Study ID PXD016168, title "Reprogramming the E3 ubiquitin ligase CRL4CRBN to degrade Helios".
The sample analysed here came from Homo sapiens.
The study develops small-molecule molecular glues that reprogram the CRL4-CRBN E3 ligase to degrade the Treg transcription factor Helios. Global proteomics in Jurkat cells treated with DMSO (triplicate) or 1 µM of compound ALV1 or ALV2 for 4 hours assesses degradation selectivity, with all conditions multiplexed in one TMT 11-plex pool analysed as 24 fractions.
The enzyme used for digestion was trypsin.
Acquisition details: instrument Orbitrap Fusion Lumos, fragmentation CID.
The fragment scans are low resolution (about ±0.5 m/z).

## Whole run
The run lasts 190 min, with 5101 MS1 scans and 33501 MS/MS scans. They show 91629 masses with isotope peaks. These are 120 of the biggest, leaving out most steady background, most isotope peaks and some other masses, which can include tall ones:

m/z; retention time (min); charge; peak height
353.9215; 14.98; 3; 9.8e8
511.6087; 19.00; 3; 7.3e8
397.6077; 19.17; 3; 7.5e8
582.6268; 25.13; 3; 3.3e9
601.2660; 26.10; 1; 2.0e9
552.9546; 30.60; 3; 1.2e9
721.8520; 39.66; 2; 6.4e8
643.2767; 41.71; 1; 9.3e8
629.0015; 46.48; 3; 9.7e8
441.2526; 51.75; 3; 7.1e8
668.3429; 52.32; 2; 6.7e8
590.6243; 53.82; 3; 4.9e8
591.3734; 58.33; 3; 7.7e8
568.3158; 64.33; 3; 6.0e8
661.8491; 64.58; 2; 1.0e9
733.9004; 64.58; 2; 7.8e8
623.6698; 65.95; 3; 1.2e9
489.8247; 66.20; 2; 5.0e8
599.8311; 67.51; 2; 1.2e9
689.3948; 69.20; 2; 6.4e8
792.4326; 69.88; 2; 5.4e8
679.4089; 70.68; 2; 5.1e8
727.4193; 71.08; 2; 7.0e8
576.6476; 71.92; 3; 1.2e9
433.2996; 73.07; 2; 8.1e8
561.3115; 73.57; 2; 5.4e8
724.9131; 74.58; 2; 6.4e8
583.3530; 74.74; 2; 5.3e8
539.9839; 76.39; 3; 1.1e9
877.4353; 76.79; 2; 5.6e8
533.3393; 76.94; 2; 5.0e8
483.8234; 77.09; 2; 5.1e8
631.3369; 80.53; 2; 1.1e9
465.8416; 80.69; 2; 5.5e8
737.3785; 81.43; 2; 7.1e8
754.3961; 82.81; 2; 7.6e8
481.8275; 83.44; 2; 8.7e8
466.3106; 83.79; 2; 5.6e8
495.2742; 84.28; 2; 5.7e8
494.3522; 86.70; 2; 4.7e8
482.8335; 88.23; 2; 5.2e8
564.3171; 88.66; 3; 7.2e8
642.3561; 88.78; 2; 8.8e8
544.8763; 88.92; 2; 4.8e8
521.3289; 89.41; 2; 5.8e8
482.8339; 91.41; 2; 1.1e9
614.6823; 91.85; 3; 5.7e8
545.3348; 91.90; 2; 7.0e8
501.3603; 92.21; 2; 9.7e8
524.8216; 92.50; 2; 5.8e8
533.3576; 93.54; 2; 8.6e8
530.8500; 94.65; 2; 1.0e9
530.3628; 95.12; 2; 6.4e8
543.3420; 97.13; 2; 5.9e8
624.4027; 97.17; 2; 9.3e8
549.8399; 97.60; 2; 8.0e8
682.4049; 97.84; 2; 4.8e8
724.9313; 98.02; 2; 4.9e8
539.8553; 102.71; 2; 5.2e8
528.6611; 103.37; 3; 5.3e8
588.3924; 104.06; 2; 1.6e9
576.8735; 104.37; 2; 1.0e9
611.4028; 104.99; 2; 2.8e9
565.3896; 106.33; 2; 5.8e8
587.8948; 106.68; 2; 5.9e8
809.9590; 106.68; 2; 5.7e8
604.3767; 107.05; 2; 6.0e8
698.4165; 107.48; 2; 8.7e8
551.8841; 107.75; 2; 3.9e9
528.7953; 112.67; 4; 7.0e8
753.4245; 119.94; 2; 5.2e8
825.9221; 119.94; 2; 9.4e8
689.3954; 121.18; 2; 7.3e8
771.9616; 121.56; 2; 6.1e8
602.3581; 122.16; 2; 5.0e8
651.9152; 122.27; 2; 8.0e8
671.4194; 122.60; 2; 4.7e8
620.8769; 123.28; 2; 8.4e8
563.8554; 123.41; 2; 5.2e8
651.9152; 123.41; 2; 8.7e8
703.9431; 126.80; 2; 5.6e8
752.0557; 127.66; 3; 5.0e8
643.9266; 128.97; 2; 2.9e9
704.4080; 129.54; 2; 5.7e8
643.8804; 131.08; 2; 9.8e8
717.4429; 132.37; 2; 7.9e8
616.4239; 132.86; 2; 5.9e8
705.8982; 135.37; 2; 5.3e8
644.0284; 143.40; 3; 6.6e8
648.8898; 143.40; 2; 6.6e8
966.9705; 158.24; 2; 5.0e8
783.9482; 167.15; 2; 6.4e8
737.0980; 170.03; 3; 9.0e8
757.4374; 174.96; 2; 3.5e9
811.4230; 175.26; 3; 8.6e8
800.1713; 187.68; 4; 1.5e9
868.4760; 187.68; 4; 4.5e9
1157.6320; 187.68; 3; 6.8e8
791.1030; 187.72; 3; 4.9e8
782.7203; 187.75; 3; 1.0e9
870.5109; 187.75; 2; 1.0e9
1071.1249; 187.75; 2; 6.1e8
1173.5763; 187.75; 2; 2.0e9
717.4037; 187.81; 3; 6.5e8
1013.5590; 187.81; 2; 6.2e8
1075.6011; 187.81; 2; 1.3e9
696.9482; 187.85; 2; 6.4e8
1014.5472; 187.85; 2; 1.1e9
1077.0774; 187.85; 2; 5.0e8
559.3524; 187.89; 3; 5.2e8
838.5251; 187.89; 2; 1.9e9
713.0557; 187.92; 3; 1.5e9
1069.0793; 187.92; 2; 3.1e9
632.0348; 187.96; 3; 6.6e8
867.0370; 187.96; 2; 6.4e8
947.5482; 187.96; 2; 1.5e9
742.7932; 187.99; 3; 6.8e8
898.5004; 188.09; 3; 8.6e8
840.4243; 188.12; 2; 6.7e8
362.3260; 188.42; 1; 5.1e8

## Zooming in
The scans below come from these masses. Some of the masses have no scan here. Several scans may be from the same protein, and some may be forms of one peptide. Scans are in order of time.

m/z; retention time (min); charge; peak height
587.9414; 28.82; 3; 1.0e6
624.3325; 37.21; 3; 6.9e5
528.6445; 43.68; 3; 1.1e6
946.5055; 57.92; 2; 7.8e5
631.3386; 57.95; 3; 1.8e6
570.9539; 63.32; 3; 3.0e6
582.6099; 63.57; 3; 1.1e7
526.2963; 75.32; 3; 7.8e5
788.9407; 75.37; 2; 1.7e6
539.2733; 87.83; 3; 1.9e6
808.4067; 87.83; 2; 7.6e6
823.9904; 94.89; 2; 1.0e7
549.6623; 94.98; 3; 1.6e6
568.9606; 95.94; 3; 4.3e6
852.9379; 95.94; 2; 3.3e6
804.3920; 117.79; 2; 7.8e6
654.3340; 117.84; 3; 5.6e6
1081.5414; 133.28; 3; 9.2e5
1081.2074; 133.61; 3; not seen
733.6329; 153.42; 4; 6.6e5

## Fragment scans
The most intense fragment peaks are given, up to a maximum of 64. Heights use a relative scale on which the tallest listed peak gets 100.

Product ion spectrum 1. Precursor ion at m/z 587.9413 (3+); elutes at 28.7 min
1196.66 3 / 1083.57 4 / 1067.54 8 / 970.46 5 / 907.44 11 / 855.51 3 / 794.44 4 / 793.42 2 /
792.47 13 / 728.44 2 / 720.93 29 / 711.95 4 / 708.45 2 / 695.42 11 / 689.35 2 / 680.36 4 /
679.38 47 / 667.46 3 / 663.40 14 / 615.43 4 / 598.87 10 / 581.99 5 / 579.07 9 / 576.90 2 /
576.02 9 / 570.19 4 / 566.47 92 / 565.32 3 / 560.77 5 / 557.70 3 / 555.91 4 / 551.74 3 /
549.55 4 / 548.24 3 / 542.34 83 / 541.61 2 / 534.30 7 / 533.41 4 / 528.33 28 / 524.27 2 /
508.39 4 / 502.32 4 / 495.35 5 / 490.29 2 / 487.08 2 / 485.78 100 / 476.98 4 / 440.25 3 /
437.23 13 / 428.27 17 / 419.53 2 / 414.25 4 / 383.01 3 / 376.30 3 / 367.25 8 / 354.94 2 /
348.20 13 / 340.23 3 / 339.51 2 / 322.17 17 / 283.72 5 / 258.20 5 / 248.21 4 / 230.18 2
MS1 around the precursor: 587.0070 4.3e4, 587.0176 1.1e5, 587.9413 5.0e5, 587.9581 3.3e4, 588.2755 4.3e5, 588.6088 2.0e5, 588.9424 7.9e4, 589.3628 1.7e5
Candidate: (+229.16)-HQAEC(+57.02)DLLEDM(+15.99)R [confident]
Protein: F-BAR and double SH3 domains protein 2 (FCHSD2, O94868)
Fragment ions:
mz,ion
485.78,b6^2
566.47,b3
542.34,b7^2
679.38,y5
720.93,b10^2
322.17,y2
428.27,b5^2
663.40,b9^2
792.47,y6
348.20,b4^2
437.23,y3
907.44,y7
695.42,b4
598.87,b8^2 or y9^2
1067.54,y8
367.25,b1
534.30,y8^2
970.46,b6
495.35,b2
248.21,b2^2
680.36,y5 M+1
1083.57,b7
794.44,b11^2
667.46,a4
340.23,y5^2
548.24,y4-H2O
855.51,b5
1196.66,b8
793.42,y6 M+1

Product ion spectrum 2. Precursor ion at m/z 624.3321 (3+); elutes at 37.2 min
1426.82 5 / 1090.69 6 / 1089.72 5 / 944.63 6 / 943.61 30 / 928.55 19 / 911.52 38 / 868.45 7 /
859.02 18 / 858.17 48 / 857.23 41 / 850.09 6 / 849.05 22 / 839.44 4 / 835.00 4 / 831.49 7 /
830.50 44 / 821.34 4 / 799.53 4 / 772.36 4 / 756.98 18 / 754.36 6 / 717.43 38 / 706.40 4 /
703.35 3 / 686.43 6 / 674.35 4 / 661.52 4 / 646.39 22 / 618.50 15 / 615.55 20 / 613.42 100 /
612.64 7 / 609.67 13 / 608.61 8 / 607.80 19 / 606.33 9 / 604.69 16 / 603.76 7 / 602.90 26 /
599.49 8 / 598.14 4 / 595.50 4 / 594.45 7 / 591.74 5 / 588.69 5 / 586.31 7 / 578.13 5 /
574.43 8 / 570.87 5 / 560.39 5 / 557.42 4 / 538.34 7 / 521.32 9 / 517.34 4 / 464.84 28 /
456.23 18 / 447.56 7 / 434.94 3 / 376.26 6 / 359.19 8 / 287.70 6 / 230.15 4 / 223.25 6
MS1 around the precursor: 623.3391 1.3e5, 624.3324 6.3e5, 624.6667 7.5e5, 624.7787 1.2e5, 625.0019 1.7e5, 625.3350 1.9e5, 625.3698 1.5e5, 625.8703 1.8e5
Candidate: (+229.16)-ETGEALLPQEENRR [confident]
Protein: Histone acetyltransferase KAT6B (KAT6B, Q8WYB5)
Fragment ions:
mz,ion
613.42,y10^2
830.50,b6
911.52,y7-NH3
717.43,b5
943.61,b7
464.84,y7^2
646.39,b4
849.05,b13^2
928.55,y7
456.23,y7-NH3^2 or y7-H2O^2
756.98,y13^2
618.50,precursor-H2O^3
359.19,b1
574.43,y4
223.25,y3^2
686.43,y5-NH3
287.70,y4^2
944.63,b7 M+1
578.13,y9^2
1426.82,b11
517.34,b3
706.40,y12^2
557.42,y4-NH3
703.35,y5

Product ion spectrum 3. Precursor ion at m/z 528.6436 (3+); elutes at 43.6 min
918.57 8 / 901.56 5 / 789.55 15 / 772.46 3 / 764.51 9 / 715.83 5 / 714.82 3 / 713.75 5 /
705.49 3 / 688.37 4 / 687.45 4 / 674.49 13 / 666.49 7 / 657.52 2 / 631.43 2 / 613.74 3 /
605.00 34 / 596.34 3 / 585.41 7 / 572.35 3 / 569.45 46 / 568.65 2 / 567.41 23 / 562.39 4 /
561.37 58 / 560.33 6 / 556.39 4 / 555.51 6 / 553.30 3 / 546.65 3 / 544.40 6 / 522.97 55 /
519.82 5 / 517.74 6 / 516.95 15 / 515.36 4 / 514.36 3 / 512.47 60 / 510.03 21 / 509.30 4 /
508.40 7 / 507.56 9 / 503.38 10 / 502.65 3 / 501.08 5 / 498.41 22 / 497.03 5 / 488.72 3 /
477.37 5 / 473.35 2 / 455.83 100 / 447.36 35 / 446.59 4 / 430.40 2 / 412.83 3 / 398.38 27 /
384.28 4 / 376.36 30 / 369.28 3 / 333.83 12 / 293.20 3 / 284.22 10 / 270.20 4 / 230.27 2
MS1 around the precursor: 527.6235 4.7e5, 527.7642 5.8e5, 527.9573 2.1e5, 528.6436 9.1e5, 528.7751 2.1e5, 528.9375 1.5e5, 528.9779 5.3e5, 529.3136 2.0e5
Candidate: (+229.16)-VTHVEDLNAK(+229.16) [confident]
Protein: TNFAIP3-interacting protein 2 (TNIP2, Q8NFZ5)
Fragment ions:
mz,ion
455.83,b6^2
512.47,b7^2
561.37,y3
522.97,precursor-H2O^3
569.45,b8^2
447.36,y2
605.00,b9^2
376.36,y1
398.38,b5^2
567.41,b3
789.55,y5
674.49,y4
333.83,b4^2
284.22,b3^2
503.38,b7-H2O^2
918.57,y6
666.49,b4
544.40,y3-NH3
562.39,y3 M+1
657.52,y4-NH3

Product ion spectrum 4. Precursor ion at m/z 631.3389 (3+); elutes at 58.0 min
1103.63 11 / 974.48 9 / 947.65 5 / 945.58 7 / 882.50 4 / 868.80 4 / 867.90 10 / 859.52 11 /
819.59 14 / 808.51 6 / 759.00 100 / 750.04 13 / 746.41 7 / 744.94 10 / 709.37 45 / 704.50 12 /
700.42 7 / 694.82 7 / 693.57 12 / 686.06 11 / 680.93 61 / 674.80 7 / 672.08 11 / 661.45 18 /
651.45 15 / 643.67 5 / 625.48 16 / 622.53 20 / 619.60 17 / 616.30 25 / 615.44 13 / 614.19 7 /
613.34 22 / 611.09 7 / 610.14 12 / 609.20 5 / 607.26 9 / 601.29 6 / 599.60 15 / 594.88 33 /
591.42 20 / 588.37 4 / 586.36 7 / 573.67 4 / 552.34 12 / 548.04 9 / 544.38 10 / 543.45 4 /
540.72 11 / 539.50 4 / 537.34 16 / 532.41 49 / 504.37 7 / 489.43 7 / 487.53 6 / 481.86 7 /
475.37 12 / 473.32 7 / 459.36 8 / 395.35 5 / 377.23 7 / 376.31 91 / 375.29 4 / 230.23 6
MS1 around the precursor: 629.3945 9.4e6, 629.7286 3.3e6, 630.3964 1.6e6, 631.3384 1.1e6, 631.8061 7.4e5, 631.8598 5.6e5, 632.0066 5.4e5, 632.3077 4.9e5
Candidate: (+229.16)-SNLN(+0.98)SLDEQEGVK(+229.16) [fairly confident]; (+229.16)-SN(+0.98)LNSLDEQEGVK(+229.16) [doubtful]
Protein: Gamma-glutamylcyclotransferase (GGCT, O75223)
Fragment ions for the leading candidate:
mz,ion
759.00,b12^2
376.31,y1
680.93,b10^2
532.41,y3
709.37,b11^2
616.30,b9^2
661.45,y4
625.48,precursor-H2O^3
750.04,b12-H2O^2
475.37,y2
552.34,b8^2
859.52,b6
672.08,b10-H2O^2
1103.63,b8
544.38,b3
974.48,b7
746.41,b5
700.42,b11-H2O^2
377.23,y1 M+1
674.80,y10^2
395.35,y5^2
543.45,b8-H2O^2

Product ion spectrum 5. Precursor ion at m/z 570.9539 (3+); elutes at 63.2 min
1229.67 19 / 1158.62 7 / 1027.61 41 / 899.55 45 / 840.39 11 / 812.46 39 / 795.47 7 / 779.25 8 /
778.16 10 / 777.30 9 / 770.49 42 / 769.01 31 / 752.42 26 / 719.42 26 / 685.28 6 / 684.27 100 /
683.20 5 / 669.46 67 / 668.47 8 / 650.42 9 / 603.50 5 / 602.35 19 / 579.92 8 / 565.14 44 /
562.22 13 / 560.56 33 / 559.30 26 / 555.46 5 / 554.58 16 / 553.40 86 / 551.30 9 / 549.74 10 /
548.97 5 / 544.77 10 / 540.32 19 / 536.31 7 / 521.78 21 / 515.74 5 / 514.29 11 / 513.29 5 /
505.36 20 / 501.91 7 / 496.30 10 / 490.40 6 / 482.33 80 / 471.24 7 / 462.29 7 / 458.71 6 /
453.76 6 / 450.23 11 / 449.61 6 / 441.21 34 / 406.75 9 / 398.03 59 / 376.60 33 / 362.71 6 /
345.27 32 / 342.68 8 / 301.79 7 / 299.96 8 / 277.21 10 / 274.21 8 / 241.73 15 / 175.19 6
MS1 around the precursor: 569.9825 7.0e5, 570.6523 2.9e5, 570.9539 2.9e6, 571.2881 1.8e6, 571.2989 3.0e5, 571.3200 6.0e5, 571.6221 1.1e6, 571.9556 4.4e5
Candidate: (+229.16)-YFETEQMAHAVR [confident]
Protein: F-BAR and double SH3 domains protein 2 (FCHSD2, O94868)
Fragment ions:
mz,ion
684.27,b9^2 or y6
553.40,y5
482.33,y4
669.46,b3
899.55,b5
565.14,precursor-H2O^3
770.49,b4
1027.61,b6
812.46,y7
345.27,y3
769.01,b11^2
719.42,b10^2
752.42,b4-H2O
521.78,y9^2
505.36,b6-H2O^2
540.32,b2
1229.67,b8
554.58,y5 M+1
241.73,y4^2
514.29,b6^2
277.21,y5^2
406.75,y7^2
274.21,y2
342.68,y6^2
579.92,b7^2
471.24,y8^2
1158.62,b7
795.47,y7-NH3
462.29,y8-H2O^2
536.31,y5-NH3
175.19,y1

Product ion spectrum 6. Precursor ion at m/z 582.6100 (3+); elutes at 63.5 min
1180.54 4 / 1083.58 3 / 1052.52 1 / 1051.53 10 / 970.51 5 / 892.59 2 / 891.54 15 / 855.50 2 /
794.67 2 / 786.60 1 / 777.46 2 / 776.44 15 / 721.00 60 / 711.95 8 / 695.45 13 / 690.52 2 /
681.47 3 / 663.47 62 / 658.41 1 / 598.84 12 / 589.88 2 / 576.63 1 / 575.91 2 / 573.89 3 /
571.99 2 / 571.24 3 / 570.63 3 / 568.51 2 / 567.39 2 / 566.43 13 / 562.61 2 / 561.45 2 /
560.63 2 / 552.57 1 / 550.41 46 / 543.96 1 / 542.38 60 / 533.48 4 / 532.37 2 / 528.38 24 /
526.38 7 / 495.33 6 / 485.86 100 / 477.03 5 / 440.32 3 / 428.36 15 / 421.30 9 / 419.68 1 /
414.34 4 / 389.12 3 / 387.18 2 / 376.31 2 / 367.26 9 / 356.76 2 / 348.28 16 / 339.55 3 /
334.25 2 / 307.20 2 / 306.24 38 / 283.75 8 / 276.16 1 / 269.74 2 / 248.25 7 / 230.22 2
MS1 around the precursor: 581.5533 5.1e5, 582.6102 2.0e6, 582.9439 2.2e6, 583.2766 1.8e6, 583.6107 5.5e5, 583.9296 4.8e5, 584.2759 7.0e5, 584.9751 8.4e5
Against scan 1, the neutral mass is about 15.99 Da lighter. Shared peaks include that scan's b4, b4^2, b5^2, b6, b6^2, b7, b7^2 and b10^2. Moved by the same mass: that scan's y2 to 306.24, y3 to 421.30, y6 to 776.44, y7 to 891.54, y8 to 1051.53.
Candidate: (+229.16)-HQAEC(+57.02)DLLEDMR [confident]
Protein: F-BAR and double SH3 domains protein 2 (FCHSD2, O94868)
Fragment ions:
mz,ion
485.86,b6^2
663.47,y5 or b9^2
542.38,b7^2
721.00,b10^2
550.41,y4
306.24,y2
348.28,b4^2
428.36,b5^2
776.44,y6
891.54,y7
566.43,b3
695.45,b4
598.84,b8^2
1051.53,y8
421.30,y3
367.26,b1
711.95,b10-H2O^2
283.75,b3^2
526.38,y8^2
248.25,b2^2
495.33,b2
970.51,b6
533.48,b7-H2O^2
1180.54,y9
1083.58,b7
681.47,y11-H2O^2
690.52,y11^2
777.46,y6 M+1
892.59,y7 M+1
567.39,b3 M+1
1052.52,y8 M+1

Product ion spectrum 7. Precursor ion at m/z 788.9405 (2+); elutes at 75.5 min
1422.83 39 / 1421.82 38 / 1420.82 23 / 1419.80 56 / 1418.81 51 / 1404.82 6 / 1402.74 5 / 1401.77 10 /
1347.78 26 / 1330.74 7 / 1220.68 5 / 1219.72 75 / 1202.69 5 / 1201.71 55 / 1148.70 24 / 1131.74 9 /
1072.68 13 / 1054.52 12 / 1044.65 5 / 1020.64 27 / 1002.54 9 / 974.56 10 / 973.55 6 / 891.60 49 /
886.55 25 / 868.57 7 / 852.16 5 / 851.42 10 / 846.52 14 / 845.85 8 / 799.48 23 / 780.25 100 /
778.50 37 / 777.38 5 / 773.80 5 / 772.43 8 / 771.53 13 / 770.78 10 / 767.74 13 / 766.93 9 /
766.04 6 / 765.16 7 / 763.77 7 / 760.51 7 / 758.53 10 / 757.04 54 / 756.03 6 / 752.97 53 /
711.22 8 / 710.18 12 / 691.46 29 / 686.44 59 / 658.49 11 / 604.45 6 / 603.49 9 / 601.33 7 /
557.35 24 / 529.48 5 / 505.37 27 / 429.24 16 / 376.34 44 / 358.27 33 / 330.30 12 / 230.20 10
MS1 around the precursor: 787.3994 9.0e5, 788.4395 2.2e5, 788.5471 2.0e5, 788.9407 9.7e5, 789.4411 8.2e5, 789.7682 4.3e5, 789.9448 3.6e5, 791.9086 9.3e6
Candidate: (+229.16)-QAQELSWEK(+229.16) [confident]
Protein: Histone acetyltransferase KAT6B (KAT6B, Q8WYB5)
Fragment ions:
mz,ion
780.25,precursor-H2O^2
1219.72,y8
686.44,b4
1201.71,b8
891.60,y5
376.34,y1
778.50,y4
358.27,b1
691.46,y3
505.37,y2
1020.64,y6
886.55,b6
557.35,b3
1148.70,y7
799.48,b5
429.24,b2
1072.68,b7
771.53,a5
330.30,a1
1131.74,y7-NH3
1002.54,y6-H2O
868.57,b6-H2O
760.51,y4-H2O
1220.68,y8 M+1
1044.65,a7
529.48,a3

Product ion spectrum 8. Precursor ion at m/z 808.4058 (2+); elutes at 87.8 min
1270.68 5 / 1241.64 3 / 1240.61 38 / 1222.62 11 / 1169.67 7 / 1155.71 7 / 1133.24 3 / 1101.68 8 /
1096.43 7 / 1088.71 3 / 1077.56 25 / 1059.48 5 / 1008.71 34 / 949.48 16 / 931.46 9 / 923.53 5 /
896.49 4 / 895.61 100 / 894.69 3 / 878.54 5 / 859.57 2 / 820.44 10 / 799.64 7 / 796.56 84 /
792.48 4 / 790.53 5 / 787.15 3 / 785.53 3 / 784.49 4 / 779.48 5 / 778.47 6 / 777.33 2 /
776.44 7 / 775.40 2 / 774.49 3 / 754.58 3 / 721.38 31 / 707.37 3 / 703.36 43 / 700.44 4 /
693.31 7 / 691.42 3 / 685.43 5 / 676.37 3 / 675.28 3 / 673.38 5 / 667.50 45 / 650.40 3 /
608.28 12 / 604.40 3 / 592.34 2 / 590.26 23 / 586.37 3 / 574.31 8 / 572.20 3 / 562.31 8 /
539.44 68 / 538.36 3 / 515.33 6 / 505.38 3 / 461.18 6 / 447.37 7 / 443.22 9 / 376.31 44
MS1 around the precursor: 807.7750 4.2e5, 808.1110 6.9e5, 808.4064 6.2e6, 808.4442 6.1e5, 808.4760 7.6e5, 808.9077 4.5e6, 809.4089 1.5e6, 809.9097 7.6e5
Candidate: ESEDFIVEQYK(+229.16) [confident]
Protein: DNA replication licensing factor MCM6 (MCM6, Q14566)
Fragment ions:
mz,ion
895.61,y5
796.56,y4
539.44,y2
667.50,y3
376.31,y1
703.36,b6-H2O
1240.61,b10
1008.71,y6
721.38,b6
1077.56,b9
590.26,b5-H2O
949.48,b8
608.28,b5
1222.62,b10-H2O
820.44,b7
931.46,b8-H2O
443.22,b4-H2O
1155.71,y7
778.47,y4-H2O
461.18,b4
878.54,y5-NH3
1059.48,b9-H2O
1270.68,y8
896.49,y5 M+1
792.48,a7
700.44,y9^2
1241.64,b10 M+1
650.40,y3-NH3

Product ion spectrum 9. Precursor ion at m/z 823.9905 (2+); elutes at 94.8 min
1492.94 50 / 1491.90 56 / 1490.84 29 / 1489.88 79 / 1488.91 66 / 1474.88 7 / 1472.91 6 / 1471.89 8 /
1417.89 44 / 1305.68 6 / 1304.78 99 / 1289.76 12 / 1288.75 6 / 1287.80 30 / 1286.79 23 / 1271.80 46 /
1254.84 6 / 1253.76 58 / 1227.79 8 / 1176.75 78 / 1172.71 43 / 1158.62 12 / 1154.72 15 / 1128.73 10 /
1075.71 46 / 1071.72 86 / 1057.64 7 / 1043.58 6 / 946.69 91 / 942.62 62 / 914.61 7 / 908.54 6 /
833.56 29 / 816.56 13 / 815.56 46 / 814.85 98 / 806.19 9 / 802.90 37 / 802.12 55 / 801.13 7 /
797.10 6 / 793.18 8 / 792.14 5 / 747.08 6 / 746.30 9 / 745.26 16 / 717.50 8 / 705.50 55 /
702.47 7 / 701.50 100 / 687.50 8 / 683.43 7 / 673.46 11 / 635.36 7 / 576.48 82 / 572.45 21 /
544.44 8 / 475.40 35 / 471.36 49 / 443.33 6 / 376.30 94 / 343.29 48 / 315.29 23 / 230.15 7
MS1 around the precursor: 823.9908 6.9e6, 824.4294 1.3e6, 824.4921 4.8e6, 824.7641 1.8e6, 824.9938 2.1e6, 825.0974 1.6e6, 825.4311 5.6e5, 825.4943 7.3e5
Candidate: (+229.16)-IQTELQETVK(+229.16) [confident]
Protein: F-BAR and double SH3 domains protein 2 (FCHSD2, O94868)
Fragment ions:
mz,ion
701.50,b4
1304.78,y9
814.85,precursor-H2O^2
376.30,y1
946.69,y6
1071.72,b7
576.48,y3
1176.75,y8
942.62,b6
1253.76,b9-H2O
705.50,y4
471.36,b2
343.29,b1
1075.71,y7
1271.80,b9
1172.71,b8
475.40,y2
833.56,y5
315.29,a1
1286.79,y9-H2O
572.45,b3
1154.72,b8-H2O
673.46,a4
544.44,a3
687.50,y4-H2O
683.43,b4-H2O
1057.64,y7-H2O
914.61,a6
702.47,b4 M+1
443.33,a2
1305.68,y9 M+1
1043.58,a7

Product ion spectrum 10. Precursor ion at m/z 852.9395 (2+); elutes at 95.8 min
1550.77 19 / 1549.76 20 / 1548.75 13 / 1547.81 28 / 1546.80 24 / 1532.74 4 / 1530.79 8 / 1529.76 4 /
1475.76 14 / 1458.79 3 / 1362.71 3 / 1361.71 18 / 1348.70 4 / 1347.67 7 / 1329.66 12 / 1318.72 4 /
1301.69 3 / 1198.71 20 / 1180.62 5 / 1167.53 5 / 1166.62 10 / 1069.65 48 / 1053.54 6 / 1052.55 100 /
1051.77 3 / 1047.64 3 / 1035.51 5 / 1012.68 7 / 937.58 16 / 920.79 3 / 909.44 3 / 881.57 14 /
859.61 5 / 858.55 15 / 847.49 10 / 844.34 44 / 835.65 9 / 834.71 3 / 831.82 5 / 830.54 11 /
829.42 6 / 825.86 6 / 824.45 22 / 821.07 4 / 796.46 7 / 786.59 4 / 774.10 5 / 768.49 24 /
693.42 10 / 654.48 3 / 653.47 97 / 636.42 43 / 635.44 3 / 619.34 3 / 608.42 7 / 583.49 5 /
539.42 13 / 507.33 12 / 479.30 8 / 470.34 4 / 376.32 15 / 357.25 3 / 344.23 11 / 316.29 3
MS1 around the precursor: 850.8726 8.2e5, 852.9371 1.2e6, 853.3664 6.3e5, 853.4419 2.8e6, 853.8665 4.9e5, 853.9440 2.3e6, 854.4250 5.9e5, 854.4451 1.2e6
Candidate: (+229.16)-NYEGMIDNYK(+229.16) [confident]
Protein: Outer dense fiber protein 2 (ODF2, Q5BJF6)
Fragment ions:
mz,ion
1052.55,b7
653.47,y3
1069.65,y7
844.34,precursor-H2O^2
636.42,b3
768.49,y4
824.45,b5
1198.71,y8
1361.71,y9
937.58,b6
376.32,y1
881.57,y5
539.42,y2
1329.66,b9
507.33,b2
344.23,b1
1166.62,b8
693.42,b4
479.30,a2
608.42,a3
1012.68,y6
796.46,a5
1053.54,b7 M+1
1035.51,b7-NH3
1167.53,b8 M+1
1180.62,y8-H2O
654.48,y3 M+1
1362.71,y9 M+1
1301.69,a9
635.44,y3-H2O
619.34,b3-NH3
316.29,a1

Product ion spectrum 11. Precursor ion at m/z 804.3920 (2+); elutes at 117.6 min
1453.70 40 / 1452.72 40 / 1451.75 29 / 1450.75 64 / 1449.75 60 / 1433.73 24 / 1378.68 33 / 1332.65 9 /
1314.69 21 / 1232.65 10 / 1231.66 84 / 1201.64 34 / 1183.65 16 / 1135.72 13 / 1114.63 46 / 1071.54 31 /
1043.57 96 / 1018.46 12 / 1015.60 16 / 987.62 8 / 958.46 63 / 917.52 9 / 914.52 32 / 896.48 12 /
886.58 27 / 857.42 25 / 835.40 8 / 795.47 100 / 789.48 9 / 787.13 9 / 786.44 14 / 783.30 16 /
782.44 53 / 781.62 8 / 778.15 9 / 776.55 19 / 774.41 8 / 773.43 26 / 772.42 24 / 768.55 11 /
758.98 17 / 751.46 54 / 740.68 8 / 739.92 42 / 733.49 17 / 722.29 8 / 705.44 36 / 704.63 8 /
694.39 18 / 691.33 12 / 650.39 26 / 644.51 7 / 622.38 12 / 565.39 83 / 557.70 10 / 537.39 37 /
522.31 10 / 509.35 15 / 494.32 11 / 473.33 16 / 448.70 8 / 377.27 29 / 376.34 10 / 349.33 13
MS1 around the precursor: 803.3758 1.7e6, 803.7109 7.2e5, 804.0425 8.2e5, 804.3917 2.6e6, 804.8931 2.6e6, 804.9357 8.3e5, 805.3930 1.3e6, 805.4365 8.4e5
Candidate: (+229.16)-FC(+57.02)LTYEASMTR [confident]
Protein: Carnitine O-palmitoyltransferase 1, liver isoform (CPT1A, P50416) (or a close relative)
Fragment ions:
mz,ion
795.47,precursor-H2O^2
1043.57,b6
1231.66,y10
565.39,y5
958.46,y8
751.46,b4
1114.63,b7
537.39,b2
1201.64,b8
914.52,b5
1071.54,y9
377.27,b1
650.39,b3
857.42,y7
1433.73,b10
1314.69,b9-H2O
694.39,y6
733.49,b4-H2O
1183.65,b8-H2O
1015.60,a6
509.35,a2
349.33,a1
622.38,a3
896.48,b5-H2O
494.32,y4
1232.65,y10 M+1
1332.65,b9

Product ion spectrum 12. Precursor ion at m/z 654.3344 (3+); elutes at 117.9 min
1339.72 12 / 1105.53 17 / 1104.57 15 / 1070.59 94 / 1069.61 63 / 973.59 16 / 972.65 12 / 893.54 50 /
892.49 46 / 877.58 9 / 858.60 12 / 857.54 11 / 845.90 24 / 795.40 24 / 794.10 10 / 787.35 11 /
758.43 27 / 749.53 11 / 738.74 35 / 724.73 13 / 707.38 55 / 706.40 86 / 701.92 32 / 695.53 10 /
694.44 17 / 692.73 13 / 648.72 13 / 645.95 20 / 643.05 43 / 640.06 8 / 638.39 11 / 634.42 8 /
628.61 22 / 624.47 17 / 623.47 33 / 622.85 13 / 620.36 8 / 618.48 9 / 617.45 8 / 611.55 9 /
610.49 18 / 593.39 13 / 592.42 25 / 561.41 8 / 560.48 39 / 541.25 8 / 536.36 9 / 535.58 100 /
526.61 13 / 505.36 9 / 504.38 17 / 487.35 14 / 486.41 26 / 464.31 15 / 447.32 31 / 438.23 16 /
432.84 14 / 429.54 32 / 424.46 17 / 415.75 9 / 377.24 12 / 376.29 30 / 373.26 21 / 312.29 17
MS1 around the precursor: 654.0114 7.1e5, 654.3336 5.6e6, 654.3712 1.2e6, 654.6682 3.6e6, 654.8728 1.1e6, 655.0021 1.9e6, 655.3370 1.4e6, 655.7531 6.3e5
Candidate: (+229.16)-SFQNWPDYAHLTPR [confident]
Protein: E3 ubiquitin-protein ligase XIAP (XIAP, P98170)
Fragment ions:
mz,ion
535.58,y9^2
706.40,b4
1069.61,y9
892.49,b5
738.74,b10^2
623.47,y5
429.54,y7^2
486.41,y4
592.42,b3
628.61,y10^2
373.26,y3
312.29,y5^2
694.44,y6
624.47,y5 M+1
1104.57,b7
464.31,b2
648.72,precursor-H2O^3
972.65,y8
857.54,y7
749.53,y12^2
634.42,b8^2

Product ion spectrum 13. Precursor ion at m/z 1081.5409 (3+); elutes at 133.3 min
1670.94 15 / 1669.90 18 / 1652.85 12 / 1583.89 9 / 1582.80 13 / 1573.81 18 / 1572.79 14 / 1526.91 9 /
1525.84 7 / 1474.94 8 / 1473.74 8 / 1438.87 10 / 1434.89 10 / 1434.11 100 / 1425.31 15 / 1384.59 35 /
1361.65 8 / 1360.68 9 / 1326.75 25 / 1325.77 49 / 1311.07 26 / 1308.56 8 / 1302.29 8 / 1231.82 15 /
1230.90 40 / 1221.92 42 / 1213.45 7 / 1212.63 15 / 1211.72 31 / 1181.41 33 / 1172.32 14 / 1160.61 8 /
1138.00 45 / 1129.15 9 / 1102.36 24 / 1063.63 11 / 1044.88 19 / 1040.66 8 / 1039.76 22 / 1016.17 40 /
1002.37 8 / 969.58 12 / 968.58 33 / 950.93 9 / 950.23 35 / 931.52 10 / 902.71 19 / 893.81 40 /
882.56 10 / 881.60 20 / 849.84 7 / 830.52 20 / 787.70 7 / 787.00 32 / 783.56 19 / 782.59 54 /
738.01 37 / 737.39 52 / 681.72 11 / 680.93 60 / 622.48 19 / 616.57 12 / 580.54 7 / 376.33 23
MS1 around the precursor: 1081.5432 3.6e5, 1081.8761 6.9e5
Candidate: (+229.16)-SHTSSNSTEAELVSGSLN(+0.98)GDASVC(+57.02)FVK(+229.16) [leaning]; (+229.16)-SHTSSNSTEAELVSGSLNGDASVC(+57.02)FVK(+229.16) as its M+1 isotope [doubtful]
Protein: F-BAR and double SH3 domains protein 2 (FCHSD2, O94868)
Fragment ions for the leading candidate:
mz,ion
1434.11,b26^2
680.93,b11^2
782.59,y4
737.39,b12^2
1138.00,b21^2
1230.90,b23^2
950.23,b17-H2O^2
1384.59,b25^2
968.58,y6
1181.41,b22^2
787.00,b13^2
1211.72,y9
1311.07,b24^2
1326.75,y10
376.33,y1
1039.76,y7
881.60,y5
830.52,b14^2
1044.88,b19^2
622.48,y3
902.71,b16^2
783.56,y4 M+1
1425.31,b26-H2O^2
1212.63,y9 M+1
1572.79,b13
1652.85,y14-H2O
969.58,y6 M+1
616.57,b10^2
882.56,y5 M+1
1129.15,b21-H2O^2
1526.91,y12
1360.68,b11
1361.65,b11 M+1
1302.29,b24-H2O^2
1040.66,y7 M+1
1473.74,b12
1474.94,b12 M+1
1160.61,b9
849.84,b15-H2O^2

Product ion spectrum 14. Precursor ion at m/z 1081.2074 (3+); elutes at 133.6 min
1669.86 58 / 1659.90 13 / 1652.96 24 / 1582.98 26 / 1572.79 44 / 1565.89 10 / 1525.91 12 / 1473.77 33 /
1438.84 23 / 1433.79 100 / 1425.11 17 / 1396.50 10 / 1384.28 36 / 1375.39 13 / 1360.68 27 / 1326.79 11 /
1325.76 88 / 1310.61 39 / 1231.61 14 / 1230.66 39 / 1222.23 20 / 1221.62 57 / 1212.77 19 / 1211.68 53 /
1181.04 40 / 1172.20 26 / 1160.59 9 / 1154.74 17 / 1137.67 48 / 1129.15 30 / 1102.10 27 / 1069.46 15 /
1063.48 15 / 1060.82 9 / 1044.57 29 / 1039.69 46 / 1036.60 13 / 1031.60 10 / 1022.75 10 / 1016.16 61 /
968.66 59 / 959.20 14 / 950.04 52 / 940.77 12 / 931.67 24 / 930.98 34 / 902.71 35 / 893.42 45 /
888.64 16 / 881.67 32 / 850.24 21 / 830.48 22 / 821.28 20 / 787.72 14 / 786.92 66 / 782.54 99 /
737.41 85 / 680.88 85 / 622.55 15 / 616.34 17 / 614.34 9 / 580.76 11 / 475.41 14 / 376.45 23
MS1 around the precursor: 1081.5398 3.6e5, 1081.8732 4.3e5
Candidate: (+229.16)-SHTSSNSTEAELVSGSLNGDASVC(+57.02)FVK(+229.16) [confident]
Protein: F-BAR and double SH3 domains protein 2 (FCHSD2, O94868)
Fragment ions:
mz,ion
1433.79,b26^2
782.54,y4
1325.76,y10
680.88,b11^2
737.41,b12^2
786.92,b13^2
1016.16,b18^2
968.66,y6
1669.86,y14
1221.62,b23-H2O^2
1211.68,y9
950.04,b17-H2O^2
1137.67,b21^2
1039.69,y7
1572.79,b13
1181.04,b22^2
1310.61,b24^2
1230.66,b23^2
1384.28,b25^2
902.71,b16^2
1473.77,b12
881.67,y5
1044.57,b19^2
1102.10,b20^2
1360.68,b11
1172.20,b22-H2O^2
1582.98,y13
376.45,y1
1438.84,y11
830.48,b14^2
1212.77,y9 M+1
616.34,b10^2
1154.74,y8
622.55,y3
959.20,b17^2
475.41,y2
1375.39,b25-H2O^2
1659.90,b14
1525.91,y12
580.76,b9^2
1326.79,y10 M+1
1031.60,b8
1565.89,y13-NH3
1160.59,b9

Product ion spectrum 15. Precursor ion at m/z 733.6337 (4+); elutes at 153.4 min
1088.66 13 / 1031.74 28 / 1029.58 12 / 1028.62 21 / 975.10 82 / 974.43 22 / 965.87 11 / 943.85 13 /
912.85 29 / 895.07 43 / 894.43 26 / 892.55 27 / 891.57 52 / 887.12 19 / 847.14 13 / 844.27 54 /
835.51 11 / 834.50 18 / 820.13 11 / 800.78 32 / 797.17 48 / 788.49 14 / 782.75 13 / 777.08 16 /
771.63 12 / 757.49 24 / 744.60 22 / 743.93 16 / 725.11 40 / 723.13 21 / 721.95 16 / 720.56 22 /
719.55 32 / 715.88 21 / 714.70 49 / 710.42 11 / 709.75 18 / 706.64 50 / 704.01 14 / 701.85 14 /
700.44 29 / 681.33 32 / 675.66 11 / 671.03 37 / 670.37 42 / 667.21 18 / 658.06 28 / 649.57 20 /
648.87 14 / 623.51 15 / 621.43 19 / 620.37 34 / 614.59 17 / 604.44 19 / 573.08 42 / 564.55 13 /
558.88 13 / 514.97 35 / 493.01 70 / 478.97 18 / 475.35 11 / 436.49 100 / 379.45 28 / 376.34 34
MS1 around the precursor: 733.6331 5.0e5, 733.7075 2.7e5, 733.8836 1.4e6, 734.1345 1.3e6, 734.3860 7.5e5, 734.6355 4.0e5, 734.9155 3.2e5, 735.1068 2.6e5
Candidate: (+229.16)-NLYHNLC(+57.02)TSLFPTIHGN(+0.98)DEVK(+229.16) [fairly confident]
Protein: DNA replication licensing factor MCM6 (MCM6, Q14566)
Fragment ions:
mz,ion
436.49,b5^2
493.01,b6^2
844.27,y13^2
891.57,y6
797.17,b11^2
670.37,y10^2
573.08,b7^2
514.97,y7^2
376.34,y1
620.37,b3
681.33,b15^3
719.55,y4
800.78,y12^2
379.45,b4^2
892.55,y6 M+1
894.43,y14^2
757.49,b4
974.43,y15^2
1028.62,y7
604.44,y3
834.50,y5
743.93,y11^2
623.51,b8^2
1029.58,y7 M+1
835.51,y5 M+1
475.35,y2

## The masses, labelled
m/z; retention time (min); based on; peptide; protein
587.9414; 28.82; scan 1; (+229.16)-HQAEC(+57.02)DLLEDM(+15.99)R; FCHSD2
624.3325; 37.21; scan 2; (+229.16)-ETGEALLPQEENRR; KAT6B
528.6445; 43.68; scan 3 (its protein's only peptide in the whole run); (+229.16)-VTHVEDLNAK(+229.16); TNIP2 (rests on one peptide)
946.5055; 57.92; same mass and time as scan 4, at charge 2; (+229.16)-SNLN(+0.98)SLDEQEGVK(+229.16) (site uncertain); GGCT
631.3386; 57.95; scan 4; (+229.16)-SNLN(+0.98)SLDEQEGVK(+229.16) (site uncertain); GGCT
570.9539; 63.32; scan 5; (+229.16)-YFETEQMAHAVR; FCHSD2
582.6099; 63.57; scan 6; (+229.16)-HQAEC(+57.02)DLLEDMR; FCHSD2
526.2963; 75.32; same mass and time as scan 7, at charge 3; (+229.16)-QAQELSWEK(+229.16); KAT6B
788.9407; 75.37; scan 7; (+229.16)-QAQELSWEK(+229.16); KAT6B
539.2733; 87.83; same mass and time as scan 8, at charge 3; ESEDFIVEQYK(+229.16); MCM6
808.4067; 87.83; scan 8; ESEDFIVEQYK(+229.16); MCM6
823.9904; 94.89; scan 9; (+229.16)-IQTELQETVK(+229.16); FCHSD2
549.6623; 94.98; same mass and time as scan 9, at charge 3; (+229.16)-IQTELQETVK(+229.16); FCHSD2
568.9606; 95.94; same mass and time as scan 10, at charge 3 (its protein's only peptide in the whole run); (+229.16)-NYEGMIDNYK(+229.16); ODF2 (rests on one peptide)
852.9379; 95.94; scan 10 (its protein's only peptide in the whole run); (+229.16)-NYEGMIDNYK(+229.16); ODF2 (rests on one peptide)
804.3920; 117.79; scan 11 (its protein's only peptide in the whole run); (+229.16)-FC(+57.02)LTYEASMTR; CPT1A (or a close relative) (rests on one peptide)
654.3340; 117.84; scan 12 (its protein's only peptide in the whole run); (+229.16)-SFQNWPDYAHLTPR; XIAP (rests on one peptide)
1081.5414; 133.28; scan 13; (+229.16)-SHTSSNSTEAELVSGSLN(+0.98)GDASVC(+57.02)FVK(+229.16) (uncertain); FCHSD2
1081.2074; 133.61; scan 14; (+229.16)-SHTSSNSTEAELVSGSLNGDASVC(+57.02)FVK(+229.16); FCHSD2
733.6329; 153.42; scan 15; (+229.16)-NLYHNLC(+57.02)TSLFPTIHGN(+0.98)DEVK(+229.16); MCM6

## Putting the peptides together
- Scans 1, 5, 6, 9, 13 and 14: 4 peptides of F-BAR and double SH3 domains protein 2 (FCHSD2, O94868). These scans cover residues 29-40, 137-146, 155-166 and 547-573 of its 740 residues.
- Scans 2 and 7: 2 peptides of Histone acetyltransferase KAT6B (KAT6B, Q8WYB5). These scans cover residues 698-706 and 1313-1326 of its 2073 residues.
- Scans 8 and 15: 2 peptides of DNA replication licensing factor MCM6 (MCM6, Q14566). These scans cover residues 345-365 and 589-599 of its 821 residues.